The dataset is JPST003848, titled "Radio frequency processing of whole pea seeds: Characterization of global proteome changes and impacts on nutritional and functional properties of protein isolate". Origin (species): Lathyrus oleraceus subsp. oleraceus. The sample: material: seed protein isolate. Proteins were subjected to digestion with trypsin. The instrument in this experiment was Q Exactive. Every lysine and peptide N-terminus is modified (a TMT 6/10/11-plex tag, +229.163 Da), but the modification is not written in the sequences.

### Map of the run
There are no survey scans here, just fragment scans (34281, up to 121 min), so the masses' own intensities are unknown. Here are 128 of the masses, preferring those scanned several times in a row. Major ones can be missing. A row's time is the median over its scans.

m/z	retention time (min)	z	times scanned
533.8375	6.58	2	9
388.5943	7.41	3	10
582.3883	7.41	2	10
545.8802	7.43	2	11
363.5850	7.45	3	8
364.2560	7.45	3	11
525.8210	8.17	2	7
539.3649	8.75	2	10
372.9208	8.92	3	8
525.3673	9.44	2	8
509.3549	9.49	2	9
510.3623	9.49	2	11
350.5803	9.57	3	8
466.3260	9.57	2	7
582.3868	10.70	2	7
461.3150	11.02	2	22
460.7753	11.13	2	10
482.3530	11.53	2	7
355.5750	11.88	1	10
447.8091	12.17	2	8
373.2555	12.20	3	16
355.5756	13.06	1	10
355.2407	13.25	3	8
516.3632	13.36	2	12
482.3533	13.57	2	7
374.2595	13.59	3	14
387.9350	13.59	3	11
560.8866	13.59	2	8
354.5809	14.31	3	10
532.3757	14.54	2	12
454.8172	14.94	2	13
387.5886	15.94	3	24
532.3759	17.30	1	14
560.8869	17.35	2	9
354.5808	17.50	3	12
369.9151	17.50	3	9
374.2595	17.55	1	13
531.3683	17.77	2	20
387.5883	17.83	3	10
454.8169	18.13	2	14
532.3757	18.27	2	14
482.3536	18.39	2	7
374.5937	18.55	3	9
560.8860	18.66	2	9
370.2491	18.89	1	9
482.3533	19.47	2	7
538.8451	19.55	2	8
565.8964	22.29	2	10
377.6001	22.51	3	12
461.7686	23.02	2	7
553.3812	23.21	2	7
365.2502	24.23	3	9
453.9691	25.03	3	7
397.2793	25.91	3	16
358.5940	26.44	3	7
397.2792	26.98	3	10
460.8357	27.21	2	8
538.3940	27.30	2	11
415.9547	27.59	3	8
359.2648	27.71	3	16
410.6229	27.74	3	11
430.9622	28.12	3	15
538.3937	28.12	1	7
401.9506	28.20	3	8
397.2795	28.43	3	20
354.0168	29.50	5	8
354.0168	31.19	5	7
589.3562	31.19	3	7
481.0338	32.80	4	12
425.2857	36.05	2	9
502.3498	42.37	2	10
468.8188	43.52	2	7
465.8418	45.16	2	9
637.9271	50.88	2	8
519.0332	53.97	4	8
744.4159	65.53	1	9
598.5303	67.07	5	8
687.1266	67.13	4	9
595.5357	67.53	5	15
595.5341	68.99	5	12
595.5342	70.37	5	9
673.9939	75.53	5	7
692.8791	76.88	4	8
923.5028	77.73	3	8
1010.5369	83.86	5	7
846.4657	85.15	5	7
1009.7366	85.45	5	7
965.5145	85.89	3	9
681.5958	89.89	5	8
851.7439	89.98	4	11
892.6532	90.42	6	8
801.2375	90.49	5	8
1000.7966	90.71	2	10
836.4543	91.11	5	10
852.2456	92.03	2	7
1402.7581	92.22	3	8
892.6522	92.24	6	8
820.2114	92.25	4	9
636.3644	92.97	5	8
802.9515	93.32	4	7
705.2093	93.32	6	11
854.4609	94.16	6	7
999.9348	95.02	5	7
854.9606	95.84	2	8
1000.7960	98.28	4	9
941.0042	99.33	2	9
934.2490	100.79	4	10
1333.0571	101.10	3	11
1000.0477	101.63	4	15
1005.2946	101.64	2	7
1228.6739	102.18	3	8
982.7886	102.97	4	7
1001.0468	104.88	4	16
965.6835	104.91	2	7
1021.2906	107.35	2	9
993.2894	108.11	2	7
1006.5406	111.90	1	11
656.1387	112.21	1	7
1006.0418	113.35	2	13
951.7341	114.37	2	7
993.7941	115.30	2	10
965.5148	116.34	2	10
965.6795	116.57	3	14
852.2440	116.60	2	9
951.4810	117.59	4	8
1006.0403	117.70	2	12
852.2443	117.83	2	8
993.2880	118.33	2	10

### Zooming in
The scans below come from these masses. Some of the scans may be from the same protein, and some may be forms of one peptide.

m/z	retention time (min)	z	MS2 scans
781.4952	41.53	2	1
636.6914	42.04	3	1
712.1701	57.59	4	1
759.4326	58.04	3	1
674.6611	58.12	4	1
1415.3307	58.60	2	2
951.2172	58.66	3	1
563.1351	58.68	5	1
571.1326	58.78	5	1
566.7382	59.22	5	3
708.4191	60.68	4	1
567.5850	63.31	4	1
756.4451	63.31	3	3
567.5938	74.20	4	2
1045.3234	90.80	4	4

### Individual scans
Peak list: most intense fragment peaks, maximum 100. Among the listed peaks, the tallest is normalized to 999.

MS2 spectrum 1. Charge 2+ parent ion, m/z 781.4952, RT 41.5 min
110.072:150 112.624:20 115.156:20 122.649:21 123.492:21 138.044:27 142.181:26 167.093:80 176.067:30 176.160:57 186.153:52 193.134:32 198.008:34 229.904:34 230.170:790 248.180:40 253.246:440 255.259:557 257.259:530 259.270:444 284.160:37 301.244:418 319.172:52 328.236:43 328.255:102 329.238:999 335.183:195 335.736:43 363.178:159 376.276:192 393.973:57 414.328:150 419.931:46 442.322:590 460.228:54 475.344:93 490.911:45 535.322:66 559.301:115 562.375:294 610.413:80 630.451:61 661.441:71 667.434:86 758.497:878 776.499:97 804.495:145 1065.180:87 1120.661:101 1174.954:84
Best candidate: VIPAGHPVSVK [0.99]
Peak annotations: 329.238: b1; 758.497: y5; 230.170: intact tag; 442.322: b2; 301.244: a1; 562.375: y3; 376.276: y1; 363.178: int PAGH; 110.072: immonium H; 414.328: a2; 804.495: b6; 559.301: int PAGHPV; 1120.661: y9; 776.499: a6; 475.344: y2; 667.434: b5; 610.413: b4; 661.441: y4; 535.322: b9-H2O 2+; 460.228: int PAGHP; 284.160: int PVS

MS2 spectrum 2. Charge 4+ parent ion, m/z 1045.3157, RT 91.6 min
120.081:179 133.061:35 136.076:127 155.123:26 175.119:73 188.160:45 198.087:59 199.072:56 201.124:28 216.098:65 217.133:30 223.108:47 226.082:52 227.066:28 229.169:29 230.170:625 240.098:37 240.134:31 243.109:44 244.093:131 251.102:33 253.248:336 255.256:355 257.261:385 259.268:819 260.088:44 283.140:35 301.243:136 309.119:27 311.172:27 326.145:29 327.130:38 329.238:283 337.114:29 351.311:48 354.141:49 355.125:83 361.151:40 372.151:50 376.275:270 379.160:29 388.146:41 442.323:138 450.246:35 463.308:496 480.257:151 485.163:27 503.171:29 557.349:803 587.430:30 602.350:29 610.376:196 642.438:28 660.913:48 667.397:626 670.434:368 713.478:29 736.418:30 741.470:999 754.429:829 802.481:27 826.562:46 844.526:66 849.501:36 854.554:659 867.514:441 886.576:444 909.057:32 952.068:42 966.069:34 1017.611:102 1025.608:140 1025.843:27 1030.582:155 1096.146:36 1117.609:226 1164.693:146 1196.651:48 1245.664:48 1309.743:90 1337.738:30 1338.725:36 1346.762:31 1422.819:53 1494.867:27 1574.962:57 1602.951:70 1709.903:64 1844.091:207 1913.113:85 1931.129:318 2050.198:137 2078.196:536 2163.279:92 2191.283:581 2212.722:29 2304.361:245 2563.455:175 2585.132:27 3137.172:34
Best candidate: VLDLAIPVNRPGQLQSFLLSGN[Deamidated]QNQQSYLSGFSK [0.55]; or VLDLAIPVNRPGQLQSFLLSGNQN[Deamidated]QQSYLSGFSK [0.20]; or VLDLAIPVNRPGQLQSFLLSGNQNQ[Deamidated]QSYLSGFSK [0.05]; or VLDLAIPVNRPGQLQSFLLSGNQ[Deamidated]NQQSYLSGFSK [0.05]
The fragments leave the site open.
Peak annotations for the leading candidate: 741.470: b5; 754.429: y5; 557.349: b3; 854.554: b6; 667.397: y4; 230.170: intact tag; 2191.283: b18; 2078.196: b17; 463.308: y2; 867.514: y6; 670.434: b4; 1931.129: b16; 329.238: b1; 376.275: y1; 2304.361: b19; 1117.609: y8; 1844.091: b15; 610.376: y3; 120.081: immonium F; 2563.455: b22; 1030.582: y7; 442.323: b2; 2050.198: a17; 301.243: a1; 244.093: int N[Deamidated]Q; 136.076: immonium Y; 2163.279: a18; 1913.113: b16-H2O; 1602.951: b13; 216.098: int QS; 198.087: int QS-H2O; 1574.962: a13; 660.913: b10 2+; 1245.664: y9; 223.108: int SY-CO; 826.562: a6; 243.109: int QN; 260.088: int SGN[Deamidated]; 388.146: int SGN[Deamidated]Q; 361.151: int QSY-H2O; 849.501: y6-H2O; 1096.146: b18 2+; 283.140: int PGQ; 966.069: b16 2+; 251.102: int SY; 1337.738: b23-NH3 2+; 736.418: y5-H2O; 379.160: int QSY; 713.478: a5; 201.124: int LS; 642.438: a4; 311.172: int PVN

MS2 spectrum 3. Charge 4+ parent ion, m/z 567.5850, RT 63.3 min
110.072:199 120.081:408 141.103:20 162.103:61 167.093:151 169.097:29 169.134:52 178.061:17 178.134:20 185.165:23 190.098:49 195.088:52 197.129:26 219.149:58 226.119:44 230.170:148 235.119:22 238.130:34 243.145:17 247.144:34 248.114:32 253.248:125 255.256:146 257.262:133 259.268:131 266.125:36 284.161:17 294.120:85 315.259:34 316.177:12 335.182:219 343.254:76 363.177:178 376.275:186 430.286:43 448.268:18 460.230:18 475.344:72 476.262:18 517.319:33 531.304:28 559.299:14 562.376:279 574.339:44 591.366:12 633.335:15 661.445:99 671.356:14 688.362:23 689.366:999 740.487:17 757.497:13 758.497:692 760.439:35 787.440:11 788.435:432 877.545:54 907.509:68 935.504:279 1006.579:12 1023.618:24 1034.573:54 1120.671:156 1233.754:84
Compared with scan 1, this peptide measures about 705.34 Da heavier. Recurring here: scan 1's y1, y2, y3, y4, y5 and y9. Shifted by that mass: scan 1's b1 to 1034.573 (b8 here).
Best candidate: LSSGDVFVIPAGHPVSVK [0.99]
Peak annotations: 689.366: b5; 758.497: y5; 788.435: b6; 120.081: immonium F; 562.376: y3; 935.504: b7; 110.072: immonium H; 376.275: y1; 363.177: int PAGH; 1120.671: y9; 167.093: int GH-CO; 230.170: intact tag; 661.445: y4; 1233.754: y10; 343.254: b1; 475.344: y2; 907.509: a7; 219.149: int VF-CO; 877.545: y6-H2O; 1034.573: b8; 169.134: int PV-CO; 195.088: int GH; 574.339: b4; 226.119: int PAG; 430.286: b2; 266.125: int AGH; 760.439: a6; 247.144: int VF; 315.259: a1; 517.319: b3; 169.097: int PA; 197.129: int PV; 1023.618: y8; 235.119: int HP; 141.103: int PA-CO; 460.230: int PAGHP; 740.487: y5-H2O; 284.161: int PVS; 671.356: b5-H2O; 559.299: int PAGHPV; 1006.579: a8

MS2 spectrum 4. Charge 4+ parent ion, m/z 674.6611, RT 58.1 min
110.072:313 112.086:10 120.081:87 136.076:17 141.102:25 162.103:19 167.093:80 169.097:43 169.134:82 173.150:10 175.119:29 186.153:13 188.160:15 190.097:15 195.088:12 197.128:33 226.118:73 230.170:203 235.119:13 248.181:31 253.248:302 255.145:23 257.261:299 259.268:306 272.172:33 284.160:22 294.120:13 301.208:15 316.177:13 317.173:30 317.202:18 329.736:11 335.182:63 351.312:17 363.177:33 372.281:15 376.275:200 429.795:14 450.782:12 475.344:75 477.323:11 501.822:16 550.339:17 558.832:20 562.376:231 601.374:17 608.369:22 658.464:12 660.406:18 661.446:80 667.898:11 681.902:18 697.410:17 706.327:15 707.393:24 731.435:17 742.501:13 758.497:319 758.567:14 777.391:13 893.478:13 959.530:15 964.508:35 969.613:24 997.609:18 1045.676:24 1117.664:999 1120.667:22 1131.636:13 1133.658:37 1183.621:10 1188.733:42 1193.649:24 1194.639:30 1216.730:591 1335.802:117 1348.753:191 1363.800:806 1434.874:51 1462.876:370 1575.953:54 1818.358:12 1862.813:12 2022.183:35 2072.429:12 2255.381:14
Against scan 3, the neutral mass is about 428.30 Da heavier. Recurring here: that scan's y1, y2, y3, y4, y5 and y9. Shifted by that mass: scan 3's b5 to 1117.664 (b7 here), b6 to 1216.730 (b8 here), b7 to 1363.800 (b9 here), b8 to 1462.876 (b10 here).
Best candidate: AKLSSGDVFVIPAGHPVSVK [0.99]
Peak annotations: 1117.664: b7; 1363.800: b9; 1216.730: b8; 1462.876: b10; 758.497: y5; 110.072: immonium H; 562.376: y3; 230.170: intact tag; 376.275: y1; 1335.802: a9; 120.081: immonium F; 169.134: int PV-CO; 167.093: int GH-CO; 661.446: y4; 475.344: y2; 226.118: int PAG; 1575.953: b11; 1434.874: a10; 169.097: int PA; 1188.733: a8; 363.177: int PAGH; 197.128: int PV; 141.102: int PA-CO; 608.369: y10-H2O 2+; 1120.667: y9; 284.160: int PVS; 501.822: b6 2+; 301.208: b1; 429.795: b4 2+; 235.119: int HP; 195.088: int GH; 658.464: b2; 329.736: b2 2+

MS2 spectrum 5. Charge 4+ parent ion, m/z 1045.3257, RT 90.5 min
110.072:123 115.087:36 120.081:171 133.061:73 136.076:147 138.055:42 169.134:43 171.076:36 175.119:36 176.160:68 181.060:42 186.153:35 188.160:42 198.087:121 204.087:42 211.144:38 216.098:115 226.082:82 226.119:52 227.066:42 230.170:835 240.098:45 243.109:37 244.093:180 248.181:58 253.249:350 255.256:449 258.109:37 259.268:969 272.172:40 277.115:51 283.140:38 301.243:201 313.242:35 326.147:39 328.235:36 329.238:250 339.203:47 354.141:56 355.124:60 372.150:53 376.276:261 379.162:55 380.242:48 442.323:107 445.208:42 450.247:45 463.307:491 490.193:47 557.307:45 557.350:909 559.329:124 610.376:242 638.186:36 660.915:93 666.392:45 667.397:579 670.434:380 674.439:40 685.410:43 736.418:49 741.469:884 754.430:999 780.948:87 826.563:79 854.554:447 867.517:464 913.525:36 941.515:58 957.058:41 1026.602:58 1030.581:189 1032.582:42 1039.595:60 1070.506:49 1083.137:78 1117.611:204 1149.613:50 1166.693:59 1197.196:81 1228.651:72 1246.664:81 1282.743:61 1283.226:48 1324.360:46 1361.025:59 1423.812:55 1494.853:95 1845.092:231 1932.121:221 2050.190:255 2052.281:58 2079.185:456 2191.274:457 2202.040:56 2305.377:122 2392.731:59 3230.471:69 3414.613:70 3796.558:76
Best candidate: VLDLAIPVNRPGQLQSFLLSGNQNQQSYLSGFSK isolated at M+1 [0.25]; or VLDLAIPVNRPGQLQSFLLSGNQNQQ[Deamidated]SYLSGFSK [0.20]; or VLDLAIPVNRPGQLQ[Deamidated]SFLLSGNQNQQSYLSGFSK [0.15]; or VLDLAIPVNRPGQ[Deamidated]LQSFLLSGNQNQQSYLSGFSK [0.10]
Peak annotations for the leading candidate: 754.430: y5; 557.350: b3; 741.469: b5; 230.170: intact tag; 667.397: y4; 463.307: y2; 867.517: y6; 2191.274: b18; 854.554: b6; 670.434: b4; 376.276: y1; 329.238: b1; 610.376: y3; 1117.611: y8; 301.243: a1; 1030.581: y7; 120.081: immonium F; 136.076: immonium Y; 198.087: int QS-H2O; 216.098: int QS; 442.323: b2; 660.915: b10 2+; 826.563: a6; 1228.651: y9-NH3; 1039.595: b17 2+; 379.162: int QSY; 736.418: y5-H2O; 957.058: b16-H2O 2+; 283.140: int PGQ; 211.144: int IP; 243.109: int NQ

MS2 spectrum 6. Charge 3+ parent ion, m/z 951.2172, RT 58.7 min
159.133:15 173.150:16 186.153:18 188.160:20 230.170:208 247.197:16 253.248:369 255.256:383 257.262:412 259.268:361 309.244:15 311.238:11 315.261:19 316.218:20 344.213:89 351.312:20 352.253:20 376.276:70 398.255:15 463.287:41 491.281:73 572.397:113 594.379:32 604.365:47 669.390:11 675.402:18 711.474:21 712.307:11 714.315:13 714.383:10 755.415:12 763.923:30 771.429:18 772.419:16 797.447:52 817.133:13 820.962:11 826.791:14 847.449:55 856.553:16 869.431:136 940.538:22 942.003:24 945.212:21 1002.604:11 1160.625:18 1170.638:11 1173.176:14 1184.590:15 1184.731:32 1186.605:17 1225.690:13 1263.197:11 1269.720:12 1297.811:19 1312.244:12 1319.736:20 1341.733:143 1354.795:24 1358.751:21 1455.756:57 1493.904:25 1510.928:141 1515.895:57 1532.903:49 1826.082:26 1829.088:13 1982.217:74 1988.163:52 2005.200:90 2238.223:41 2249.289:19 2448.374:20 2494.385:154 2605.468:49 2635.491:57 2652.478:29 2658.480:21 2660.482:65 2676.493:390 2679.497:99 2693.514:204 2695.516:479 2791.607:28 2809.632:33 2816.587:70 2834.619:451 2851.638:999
Best candidate: NFLAGDKDNVISQIQRPVK plus a sodium ion in place of a proton (+21.982 Da), site not determined [0.90]
Peak annotations: 2851.638: precursor; 230.170: intact tag; 1341.733: b8; 1510.928: y11; 572.397: y3; 2005.200: y13; 344.213: b1; 491.281: b2; 376.276: y1; 1455.756: b9; 847.449: b6; 1988.163: y13-NH3; 604.365: b3; 463.287: a2; 1184.731: y8; 1493.904: y11-NH3; 942.003: b13 2+; 711.474: y4-NH3; 945.212: precursor-H2O 3+; 316.218: a1; 1297.811: y9; 675.402: b4; 856.553: y5

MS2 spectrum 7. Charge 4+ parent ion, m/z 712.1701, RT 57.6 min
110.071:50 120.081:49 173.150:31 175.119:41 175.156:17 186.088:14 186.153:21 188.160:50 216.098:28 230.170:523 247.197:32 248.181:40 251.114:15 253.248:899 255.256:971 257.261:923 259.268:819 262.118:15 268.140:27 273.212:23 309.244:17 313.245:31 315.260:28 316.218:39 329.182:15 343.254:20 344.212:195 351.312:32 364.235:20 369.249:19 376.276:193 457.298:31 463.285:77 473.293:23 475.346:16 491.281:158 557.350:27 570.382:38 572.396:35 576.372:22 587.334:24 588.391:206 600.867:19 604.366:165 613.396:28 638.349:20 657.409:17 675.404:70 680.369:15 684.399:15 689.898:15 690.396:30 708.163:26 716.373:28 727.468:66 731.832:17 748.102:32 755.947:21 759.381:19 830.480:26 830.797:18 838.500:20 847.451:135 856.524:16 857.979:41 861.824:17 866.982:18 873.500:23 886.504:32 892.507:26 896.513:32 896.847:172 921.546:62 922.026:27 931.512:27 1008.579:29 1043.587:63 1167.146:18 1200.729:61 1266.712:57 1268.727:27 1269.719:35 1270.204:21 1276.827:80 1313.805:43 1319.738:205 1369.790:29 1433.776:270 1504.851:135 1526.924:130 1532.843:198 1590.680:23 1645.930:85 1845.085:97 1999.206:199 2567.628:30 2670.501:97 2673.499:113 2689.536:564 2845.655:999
Against scan 6, this peptide measures about 5.98 Da lighter. Recurring here: scan 6's b1, b2, b3, b4, b6 and y1. Shifted by that mass: scan 6's y13 to 1999.206.
Best candidate: NFLAGDKDNVISQIQRP[Oxidation]VK [0.75]
Peak annotations: 2845.655: precursor; 230.170: intact tag; 1433.776: b9; 588.391: y3; 1319.738: b8; 1999.206: y13; 1532.843: b10; 344.212: b1; 376.276: y1; 604.366: b3; 491.281: b2; 1504.851: a10; 847.451: b6; 1526.924: y11; 1645.930: b11; 463.285: a2; 675.404: b4; 727.468: y4-NH3; 1200.729: y8; 120.081: immonium F; 1313.805: y9; 857.979: b12-H2O 2+; 316.218: a1; 570.382: y3-H2O; 748.102: y16 3+; 557.350: y7 2+; 587.334: b3-NH3; 576.372: a3; 364.235: y4-NH3 2+; 600.867: y8 2+; 866.982: b12 2+; 657.409: y9 2+; 475.346: y2; 329.182: int ISQ

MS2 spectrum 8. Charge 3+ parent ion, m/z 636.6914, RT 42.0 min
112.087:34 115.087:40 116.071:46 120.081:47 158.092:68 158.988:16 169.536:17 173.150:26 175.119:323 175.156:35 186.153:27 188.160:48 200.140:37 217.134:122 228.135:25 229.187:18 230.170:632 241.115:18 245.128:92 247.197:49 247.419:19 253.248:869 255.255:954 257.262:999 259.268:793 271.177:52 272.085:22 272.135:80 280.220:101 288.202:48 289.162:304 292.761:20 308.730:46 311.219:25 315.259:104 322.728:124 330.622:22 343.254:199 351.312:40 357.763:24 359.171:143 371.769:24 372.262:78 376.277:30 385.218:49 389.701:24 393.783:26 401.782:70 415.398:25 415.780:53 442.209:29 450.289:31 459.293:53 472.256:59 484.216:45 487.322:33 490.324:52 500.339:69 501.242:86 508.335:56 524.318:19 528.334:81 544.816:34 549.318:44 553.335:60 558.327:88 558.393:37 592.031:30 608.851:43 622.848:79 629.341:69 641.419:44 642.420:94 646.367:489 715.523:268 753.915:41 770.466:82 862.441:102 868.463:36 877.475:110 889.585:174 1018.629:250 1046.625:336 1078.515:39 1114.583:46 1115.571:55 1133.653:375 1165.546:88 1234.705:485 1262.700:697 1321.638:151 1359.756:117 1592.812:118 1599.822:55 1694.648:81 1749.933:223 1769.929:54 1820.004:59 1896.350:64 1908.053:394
Best candidate: KGVSSESEPFNLR [0.99]
Peak annotations: 1262.700: b8; 230.170: intact tag; 646.367: y5; 1234.705: a8; 1908.053: precursor; 1133.653: b7; 1046.625: b6; 175.119: y1; 715.523: a3; 1018.629: a6; 1321.638: y12; 359.171: int PFN; 322.728: b2 2+; 1359.756: b9; 862.441: y7; 558.327: b7-H2O 2+; 1165.546: y10; 622.848: b8-H2O 2+; 372.262: b3 2+; 629.341: y5-NH3; 158.092: y1-NH3; 472.256: int PFNL; 415.780: b4 2+; 459.293: b5 2+; 271.177: y2-NH3; 385.218: y3-NH3; 288.202: y2; 120.081: immonium F; 549.318: y4; 753.915: b10 2+; 1078.515: y9; 112.087: immonium R-NH3; 450.289: b5-H2O 2+

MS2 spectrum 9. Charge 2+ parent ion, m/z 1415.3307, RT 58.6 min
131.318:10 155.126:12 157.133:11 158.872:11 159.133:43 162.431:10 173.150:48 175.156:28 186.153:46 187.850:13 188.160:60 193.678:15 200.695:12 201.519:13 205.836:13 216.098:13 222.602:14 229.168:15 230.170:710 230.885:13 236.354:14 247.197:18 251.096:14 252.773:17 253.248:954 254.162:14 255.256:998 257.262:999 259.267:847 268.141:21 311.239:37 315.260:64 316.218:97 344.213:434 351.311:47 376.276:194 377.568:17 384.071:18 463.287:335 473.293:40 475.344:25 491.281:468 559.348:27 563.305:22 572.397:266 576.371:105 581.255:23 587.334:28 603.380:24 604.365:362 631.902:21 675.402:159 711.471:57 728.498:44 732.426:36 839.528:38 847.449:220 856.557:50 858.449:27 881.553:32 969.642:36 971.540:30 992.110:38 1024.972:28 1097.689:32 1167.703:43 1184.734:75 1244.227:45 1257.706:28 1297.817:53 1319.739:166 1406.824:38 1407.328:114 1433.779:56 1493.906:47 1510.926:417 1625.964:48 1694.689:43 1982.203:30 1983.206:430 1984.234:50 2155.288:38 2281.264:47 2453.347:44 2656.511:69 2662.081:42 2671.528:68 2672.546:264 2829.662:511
Relative to scan 6, this peptide measures about 21.98 Da lighter. Recurring here: scan 6's b4, b6, y1, y3, y5, y8, y9 and y11. Moved by the same mass: that scan's b8 to 1319.739, b9 to 1433.779, y13 to 1983.206.
Best candidate: NFLAGDKDNVISQIQRPVK [0.99]
Peak annotations: 230.170: intact tag; 2829.662: precursor; 491.281: b2; 344.213: b1; 1983.206: y13; 1510.926: y11; 604.365: b3; 463.287: a2; 572.397: y3; 847.449: b6; 376.276: y1; 1319.739: b8; 675.402: b4; 1407.328: precursor-NH3 2+ isotope; 576.371: a3; 316.218: a1; 1184.734: y8; 711.471: y4-NH3; 1433.779: b9; 1297.817: y9; 856.557: y5; 1625.964: y12; 1493.906: y11-NH3; 728.498: y4; 1167.703: y8-NH3; 839.528: y5-NH3; 992.110: y13 2+; 1406.824: precursor-NH3 2+; 969.642: y6; 732.426: b5; 1097.689: y7; 587.334: b3-NH3; 475.344: y2

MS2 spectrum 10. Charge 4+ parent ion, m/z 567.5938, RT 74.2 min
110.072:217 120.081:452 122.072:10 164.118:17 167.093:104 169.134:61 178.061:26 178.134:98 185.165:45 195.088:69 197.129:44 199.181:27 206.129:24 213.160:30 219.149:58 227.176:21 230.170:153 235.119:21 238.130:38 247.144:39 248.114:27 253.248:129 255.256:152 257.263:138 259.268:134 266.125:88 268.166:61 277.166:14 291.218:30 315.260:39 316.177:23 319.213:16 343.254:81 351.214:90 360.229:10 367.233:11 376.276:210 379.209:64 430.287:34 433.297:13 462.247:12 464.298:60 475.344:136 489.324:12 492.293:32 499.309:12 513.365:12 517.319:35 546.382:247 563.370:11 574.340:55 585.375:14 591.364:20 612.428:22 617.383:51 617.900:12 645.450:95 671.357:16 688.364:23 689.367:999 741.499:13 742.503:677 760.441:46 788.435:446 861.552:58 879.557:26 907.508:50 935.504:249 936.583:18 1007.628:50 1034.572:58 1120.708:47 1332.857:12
Best candidate: LSSGDVFVILAGHPVAVK [0.99]
Peak annotations: 689.367: b5; 742.503: y5; 120.081: immonium F; 788.435: b6; 935.504: b7; 546.382: y3; 110.072: immonium H; 376.276: y1; 230.170: intact tag; 475.344: y2; 167.093: int GH-CO; 645.450: y4; 266.125: int AGH; 343.254: b1; 195.088: int GH; 379.209: int LAGH; 169.134: int PV-CO; 268.166: int PVA; 1034.572: b8; 219.149: int VF-CO; 574.340: b4; 907.508: a7; 1007.628: y8; 1120.708: y9; 760.441: a6; 185.165: int VI-CO; 197.129: int PV; 315.260: a1; 247.144: int VF; 517.319: b3; 430.287: b2; 213.160: int VI; 199.181: int IL-CO; 879.557: y6; 227.176: int IL; 235.119: int HP; 936.583: y7; 671.357: b5-H2O; 489.324: a3; 499.309: b3-H2O; 1332.857: y11; 367.233: int PVAV; 360.229: int FVI

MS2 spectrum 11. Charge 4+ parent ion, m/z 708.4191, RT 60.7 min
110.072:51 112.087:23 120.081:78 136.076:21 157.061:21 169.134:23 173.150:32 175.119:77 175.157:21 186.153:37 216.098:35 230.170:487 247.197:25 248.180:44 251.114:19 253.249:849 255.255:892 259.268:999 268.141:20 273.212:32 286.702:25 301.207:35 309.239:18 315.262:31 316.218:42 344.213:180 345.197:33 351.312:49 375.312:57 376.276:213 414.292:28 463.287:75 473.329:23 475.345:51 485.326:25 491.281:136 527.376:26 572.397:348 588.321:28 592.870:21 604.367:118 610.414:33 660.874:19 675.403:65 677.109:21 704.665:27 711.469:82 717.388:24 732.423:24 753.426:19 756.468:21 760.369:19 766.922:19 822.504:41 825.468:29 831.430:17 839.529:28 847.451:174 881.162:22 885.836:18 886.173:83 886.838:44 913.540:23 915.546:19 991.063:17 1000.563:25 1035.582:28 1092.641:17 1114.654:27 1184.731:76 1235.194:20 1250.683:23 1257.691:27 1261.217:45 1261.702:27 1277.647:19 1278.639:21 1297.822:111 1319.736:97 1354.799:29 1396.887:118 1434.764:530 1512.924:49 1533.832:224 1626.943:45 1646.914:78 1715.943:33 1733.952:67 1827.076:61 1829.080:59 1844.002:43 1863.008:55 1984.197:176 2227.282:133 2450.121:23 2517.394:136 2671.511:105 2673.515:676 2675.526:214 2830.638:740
Relative to scan 9, this peptide measures about 1.00 Da heavier. Shared peaks include scan 9's b5, b6, b8, y1, y2, y3, y8 and y9. Shifted by that mass: that scan's b9 to 1434.764, y12 to 1626.943, y13 to 1984.197.
Best candidate: NFLAGDKDN[Deamidated]VISQIQRPVK [0.99]
Peak annotations: 2830.638: precursor; 1434.764: b9; 230.170: intact tag; 572.397: y3; 1533.832: b10; 376.276: y1; 344.213: b1; 1984.197: y13; 847.451: b6; 491.281: b2; 2227.282: y16; 604.367: b3; 1396.887: y10; 1297.822: y9; 1319.736: b8; 711.469: y4-NH3; 1646.914: b11; 120.081: immonium F; 1184.731: y8; 463.287: a2; 1733.952: b12; 675.403: b4; 475.345: y2; 1626.943: y12; 1844.002: b13-H2O; 316.218: a1; 1715.943: b12-H2O; 588.321: int DKD; 839.529: y5-NH3; 485.326: y6 2+; 286.702: y3 2+; 732.423: b5; 112.087: immonium R-NH3; 592.870: y8 2+

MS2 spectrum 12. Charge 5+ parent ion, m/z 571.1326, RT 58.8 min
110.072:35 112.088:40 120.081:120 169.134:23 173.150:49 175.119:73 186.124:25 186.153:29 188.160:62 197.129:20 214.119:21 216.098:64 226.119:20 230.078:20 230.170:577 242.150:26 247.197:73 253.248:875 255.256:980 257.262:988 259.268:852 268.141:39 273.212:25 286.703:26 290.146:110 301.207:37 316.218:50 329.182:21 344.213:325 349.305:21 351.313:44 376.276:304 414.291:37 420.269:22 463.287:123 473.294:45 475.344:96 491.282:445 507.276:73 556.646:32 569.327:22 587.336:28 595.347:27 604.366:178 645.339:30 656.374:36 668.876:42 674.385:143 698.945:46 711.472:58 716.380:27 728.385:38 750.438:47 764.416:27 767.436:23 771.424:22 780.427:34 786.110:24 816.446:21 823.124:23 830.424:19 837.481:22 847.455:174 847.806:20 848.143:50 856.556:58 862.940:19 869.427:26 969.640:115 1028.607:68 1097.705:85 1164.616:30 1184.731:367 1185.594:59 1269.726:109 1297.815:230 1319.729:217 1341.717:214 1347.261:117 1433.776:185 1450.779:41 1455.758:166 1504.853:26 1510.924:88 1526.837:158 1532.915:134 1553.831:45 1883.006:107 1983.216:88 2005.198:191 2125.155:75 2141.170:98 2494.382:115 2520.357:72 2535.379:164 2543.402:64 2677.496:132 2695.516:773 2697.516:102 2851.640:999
Same neutral mass as scan 6, in a different charge state and at about the same time. Shared peaks include scan 6's b8, b9, y1, y5, y8, y9, y11 and y13.
Best candidate: NFLAGDKDNVISQIQRPVK with a sodium ion in place of a proton (+21.982 Da) (unlocalised) [0.90]
Peak annotations: 2851.640: precursor; 230.170: intact tag; 491.282: b2; 1184.731: y8; 344.213: b1; 376.276: y1; 1297.815: y9; 1341.717: b8; 2005.198: y13; 604.366: b3; 847.455: b6; 1455.758: b9; 463.287: a2; 120.081: immonium F; 969.640: y6; 1883.006: b13; 475.344: y2; 1510.924: y11; 1097.705: y7; 856.556: y5; 711.472: y4-NH3; 316.218: a1; 698.945: y10 2+; 112.088: immonium R-NH3; 728.385: b9 2+; 587.336: b3-NH3; 286.703: y3 2+; 242.150: int LAG; 420.269: y5-NH3 2+; 329.182: int ISQ; 830.424: b6-NH3

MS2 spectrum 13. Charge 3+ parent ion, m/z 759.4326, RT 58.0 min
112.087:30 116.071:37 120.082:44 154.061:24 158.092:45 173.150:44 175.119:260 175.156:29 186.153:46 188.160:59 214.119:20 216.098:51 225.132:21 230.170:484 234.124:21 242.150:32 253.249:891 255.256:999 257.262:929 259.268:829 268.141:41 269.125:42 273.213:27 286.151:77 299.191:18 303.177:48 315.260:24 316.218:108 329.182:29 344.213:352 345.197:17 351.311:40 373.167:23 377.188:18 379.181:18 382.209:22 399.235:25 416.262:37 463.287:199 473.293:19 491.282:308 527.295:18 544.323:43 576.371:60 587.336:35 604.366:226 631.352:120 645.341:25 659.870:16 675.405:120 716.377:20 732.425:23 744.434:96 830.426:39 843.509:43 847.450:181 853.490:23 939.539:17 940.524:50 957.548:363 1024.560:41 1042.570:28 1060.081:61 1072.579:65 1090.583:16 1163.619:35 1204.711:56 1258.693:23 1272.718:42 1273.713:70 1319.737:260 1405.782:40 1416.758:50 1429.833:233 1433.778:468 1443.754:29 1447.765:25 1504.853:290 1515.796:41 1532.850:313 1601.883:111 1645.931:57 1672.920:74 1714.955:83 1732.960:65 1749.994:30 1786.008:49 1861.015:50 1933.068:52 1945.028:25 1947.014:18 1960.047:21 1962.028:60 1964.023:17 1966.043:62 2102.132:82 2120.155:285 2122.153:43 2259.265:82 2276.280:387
Compared with scan 9, the neutral mass is about 553.37 Da lighter. The peaks in common include that scan's b1, b2, b3, b4, b5, b6, b8 and b9. Shifted by that mass: that scan's y5 to 303.177 (y2 here), y6 to 416.262 (y3 here), y7 to 544.323 (y4 here), y8 to 631.352 (y5 here), y9 to 744.434 (y6 here).
Best candidate: NFLAGDKDNVISQIQR [0.99]
Peak annotations: 230.170: intact tag; 1433.778: b9; 2276.280: precursor; 957.548: y8; 344.213: b1; 1532.850: b10; 491.282: b2; 1504.853: a10; 175.119: y1; 1319.737: b8; 1429.833: y10; 604.366: b3; 463.287: a2; 847.450: b6; 631.352: y5; 675.405: b4; 1601.883: y12; 316.218: a1; 744.434: y6; 1714.955: b12-H2O; 286.151: y2-NH3; 1672.920: y13; 1072.579: y9; 1732.960: b12; 576.371: a3; 1645.931: b11; 1204.711: b7; 1933.068: y15; 216.098: int SQ; 1416.758: b9-NH3; 940.524: y8-NH3; 1861.015: b13; 1786.008: y14; 303.177: y2; 158.092: y1-NH3; 120.082: immonium F; 843.509: y7; 544.323: y4; 1405.782: a9; 830.426: b6-NH3; 416.262: y3; 587.336: b3-NH3; 242.150: int QI; 112.087: immonium R-NH3; 329.182: int ISQ; 399.235: y3-NH3; 645.341: int GDKD; 732.425: b5; 214.119: int NV; 473.293: int DK; 527.295: y4-NH3; 939.539: y8-H2O

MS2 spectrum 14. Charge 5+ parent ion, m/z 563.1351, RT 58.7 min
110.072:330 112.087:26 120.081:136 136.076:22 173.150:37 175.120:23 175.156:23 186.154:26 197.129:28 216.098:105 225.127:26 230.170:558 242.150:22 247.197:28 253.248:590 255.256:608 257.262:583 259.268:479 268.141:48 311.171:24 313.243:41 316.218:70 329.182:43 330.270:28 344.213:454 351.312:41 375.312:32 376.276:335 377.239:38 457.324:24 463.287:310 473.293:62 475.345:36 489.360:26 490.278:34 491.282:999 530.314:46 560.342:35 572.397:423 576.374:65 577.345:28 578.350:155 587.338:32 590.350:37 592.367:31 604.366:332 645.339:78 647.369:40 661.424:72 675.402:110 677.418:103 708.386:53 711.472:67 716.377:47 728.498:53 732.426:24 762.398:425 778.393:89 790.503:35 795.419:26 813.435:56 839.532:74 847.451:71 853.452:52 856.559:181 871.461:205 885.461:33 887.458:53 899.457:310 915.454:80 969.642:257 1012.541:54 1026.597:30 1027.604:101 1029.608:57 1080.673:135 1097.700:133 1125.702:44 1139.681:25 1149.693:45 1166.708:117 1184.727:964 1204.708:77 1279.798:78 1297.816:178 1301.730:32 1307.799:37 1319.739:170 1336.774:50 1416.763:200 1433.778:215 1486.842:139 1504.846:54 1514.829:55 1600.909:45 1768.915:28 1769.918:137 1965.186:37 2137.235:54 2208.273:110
Best candidate: unknown

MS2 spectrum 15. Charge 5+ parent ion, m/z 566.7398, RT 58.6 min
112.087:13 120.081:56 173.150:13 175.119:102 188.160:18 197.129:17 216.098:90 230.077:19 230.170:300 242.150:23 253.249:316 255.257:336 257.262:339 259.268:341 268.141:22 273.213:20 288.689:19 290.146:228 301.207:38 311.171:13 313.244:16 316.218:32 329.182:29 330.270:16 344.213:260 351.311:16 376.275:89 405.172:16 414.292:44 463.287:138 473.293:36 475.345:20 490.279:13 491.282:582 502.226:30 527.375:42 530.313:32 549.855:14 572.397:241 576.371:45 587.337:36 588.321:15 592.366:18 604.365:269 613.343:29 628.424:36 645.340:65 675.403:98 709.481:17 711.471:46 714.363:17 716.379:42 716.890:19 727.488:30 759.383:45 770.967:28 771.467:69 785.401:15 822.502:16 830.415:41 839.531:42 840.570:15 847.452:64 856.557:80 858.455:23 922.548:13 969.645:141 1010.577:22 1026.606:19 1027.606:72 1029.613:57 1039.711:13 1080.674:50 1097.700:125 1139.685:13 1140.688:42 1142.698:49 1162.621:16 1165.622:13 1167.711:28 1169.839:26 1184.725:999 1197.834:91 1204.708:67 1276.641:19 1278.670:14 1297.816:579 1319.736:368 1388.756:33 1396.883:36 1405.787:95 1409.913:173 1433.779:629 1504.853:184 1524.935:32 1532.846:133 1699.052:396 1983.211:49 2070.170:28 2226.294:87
The same neutral mass as scan 9, at another charge and at about the same time. The peaks in common include that scan's y2, y3, y5, y6, y7, y8, y9 and y13.
Best candidate: NFLAGDKDNVISQIQRPVK [0.99]
Peak annotations: 1184.725: y8; 1433.779: b9; 491.282: b2; 1297.816: y9; 1319.736: b8; 230.170: intact tag; 604.365: b3; 344.213: b1; 572.397: y3; 1504.853: a10; 969.645: y6; 463.287: a2; 1532.846: b10; 1097.700: y7; 675.403: b4; 1405.787: a9; 216.098: int SQ; 376.275: y1; 2226.294: y16; 856.557: y5; 1204.708: b7; 645.340: int GDKD; 847.452: b6; 120.081: immonium F; 1080.674: y7-NH3; 1983.211: y13; 711.471: y4-NH3; 576.371: a3; 839.531: y5-NH3; 473.293: int DK; 1396.883: y10; 587.337: b3-NH3; 316.218: a1; 530.313: int GDK; 329.182: int ISQ; 1167.711: y8-NH3; 242.150: int QI; 475.345: y2; 230.077: int DN; 197.129: int PV; 588.321: int DKD; 112.087: immonium R-NH3; 311.171: int ISQ-H2O
Probable co-eluting peptide: AILTVLKPDDR (3+), giving 175.119: y1; 290.146: y2; 405.172: y3; 414.292: b2; 502.226: y4; 527.375: b3; 628.424: b4; 727.488: b5; 840.570: b6; 1197.834: b7; 1409.913: b9; 1524.935: b10

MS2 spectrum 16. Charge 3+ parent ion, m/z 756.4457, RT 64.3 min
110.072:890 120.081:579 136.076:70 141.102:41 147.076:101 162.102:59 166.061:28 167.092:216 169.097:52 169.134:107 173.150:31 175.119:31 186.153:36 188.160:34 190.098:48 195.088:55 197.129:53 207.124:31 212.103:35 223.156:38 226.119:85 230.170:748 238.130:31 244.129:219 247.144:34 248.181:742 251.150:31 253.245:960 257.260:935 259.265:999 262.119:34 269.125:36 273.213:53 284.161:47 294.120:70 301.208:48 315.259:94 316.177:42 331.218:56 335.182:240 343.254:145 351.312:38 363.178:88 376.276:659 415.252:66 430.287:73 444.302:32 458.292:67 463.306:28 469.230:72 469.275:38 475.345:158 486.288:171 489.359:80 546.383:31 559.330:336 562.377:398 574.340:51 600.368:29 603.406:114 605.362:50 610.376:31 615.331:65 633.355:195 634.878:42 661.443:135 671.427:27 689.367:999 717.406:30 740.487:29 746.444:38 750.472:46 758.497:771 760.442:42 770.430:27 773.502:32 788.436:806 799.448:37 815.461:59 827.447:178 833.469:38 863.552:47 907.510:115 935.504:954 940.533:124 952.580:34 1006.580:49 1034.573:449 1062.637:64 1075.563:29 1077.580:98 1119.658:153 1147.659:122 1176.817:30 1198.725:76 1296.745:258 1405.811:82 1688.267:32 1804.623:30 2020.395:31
Same neutral mass as scan 3, in a different charge state. The peaks in common include that scan's b6, b7, b8, y1, y2, y3, y4 and y5.
Best candidate: LSSGDVFVIPAGHPVSVK [0.99]
Peak annotations: 689.367: b5; 935.504: b7; 110.072: immonium H; 788.436: b6; 758.497: y5; 230.170: intact tag; 376.276: y1; 120.081: immonium F; 1034.573: b8; 562.377: y3; 167.092: int GH-CO; 475.345: y2; 1119.658: a9; 343.254: b1; 661.443: y4; 1147.659: b9; 907.510: a7; 169.134: int PV-CO; 315.259: a1; 363.178: int PAGH; 226.119: int PAG; 430.287: b2; 195.088: int GH; 197.129: int PV; 169.097: int PA; 574.340: b4; 1006.580: y8-NH3; 284.161: int PVS; 760.442: a6; 141.102: int PA-CO; 247.144: int VF; 952.580: y7; 740.487: y5-H2O; 770.430: b6-H2O

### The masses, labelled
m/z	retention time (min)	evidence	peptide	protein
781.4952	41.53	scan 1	VIPAGHPVSVK	a variant or close relative of Vicilin (P13918)
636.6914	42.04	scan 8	KGVSSESEPFNLR	a variant or close relative of Vicilin (P13918)
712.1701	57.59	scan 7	NFLAGDKDNVISQIQRP[Oxidation]VK (uncertain)	a variant or close relative of Vicilin (P13918), if the peptide is right
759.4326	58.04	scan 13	NFLAGDKDNVISQIQR	a variant or close relative of Vicilin (P13918)
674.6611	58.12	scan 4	AKLSSGDVFVIPAGHPVSVK	a variant or close relative of Vicilin (P13918)
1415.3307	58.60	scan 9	NFLAGDKDNVISQIQRPVK	a variant or close relative of Vicilin (P13918)
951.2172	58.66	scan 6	NFLAGDKDNVISQIQRPVK + a sodium ion in place of a proton (+21.982 Da) (site open)	a variant or close relative of Vicilin (P13918)
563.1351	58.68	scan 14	unassigned	-
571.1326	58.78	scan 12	NFLAGDKDNVISQIQRPVK plus a sodium ion in place of a proton (+21.982 Da), site not determined	a variant or close relative of Vicilin (P13918)
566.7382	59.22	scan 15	NFLAGDKDNVISQIQRPVK	a variant or close relative of Vicilin (P13918)
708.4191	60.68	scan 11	NFLAGDKDN[Deamidated]VISQIQRPVK	a variant or close relative of Vicilin (P13918)
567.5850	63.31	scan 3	LSSGDVFVIPAGHPVSVK	a variant or close relative of Vicilin (P13918)
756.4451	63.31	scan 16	LSSGDVFVIPAGHPVSVK	a variant or close relative of Vicilin (P13918)
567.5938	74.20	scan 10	LSSGDVFVILAGHPVAVK	a variant or close relative of Vicilin (P13918)
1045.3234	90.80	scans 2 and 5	VLDLAIPVNRPGQLQSFLLSGN[Deamidated]QNQQSYLSGFSK (site uncertain)	a variant or close relative of Vicilin (P13918)

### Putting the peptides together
- Scans 1, 2, 3, 4, 6, 8, 9, 10, 11, 12, 13, 15 and 16: 8 peptides of Vicilin (P13918) or of its close relatives. Scans 5 and 7 may belong here too.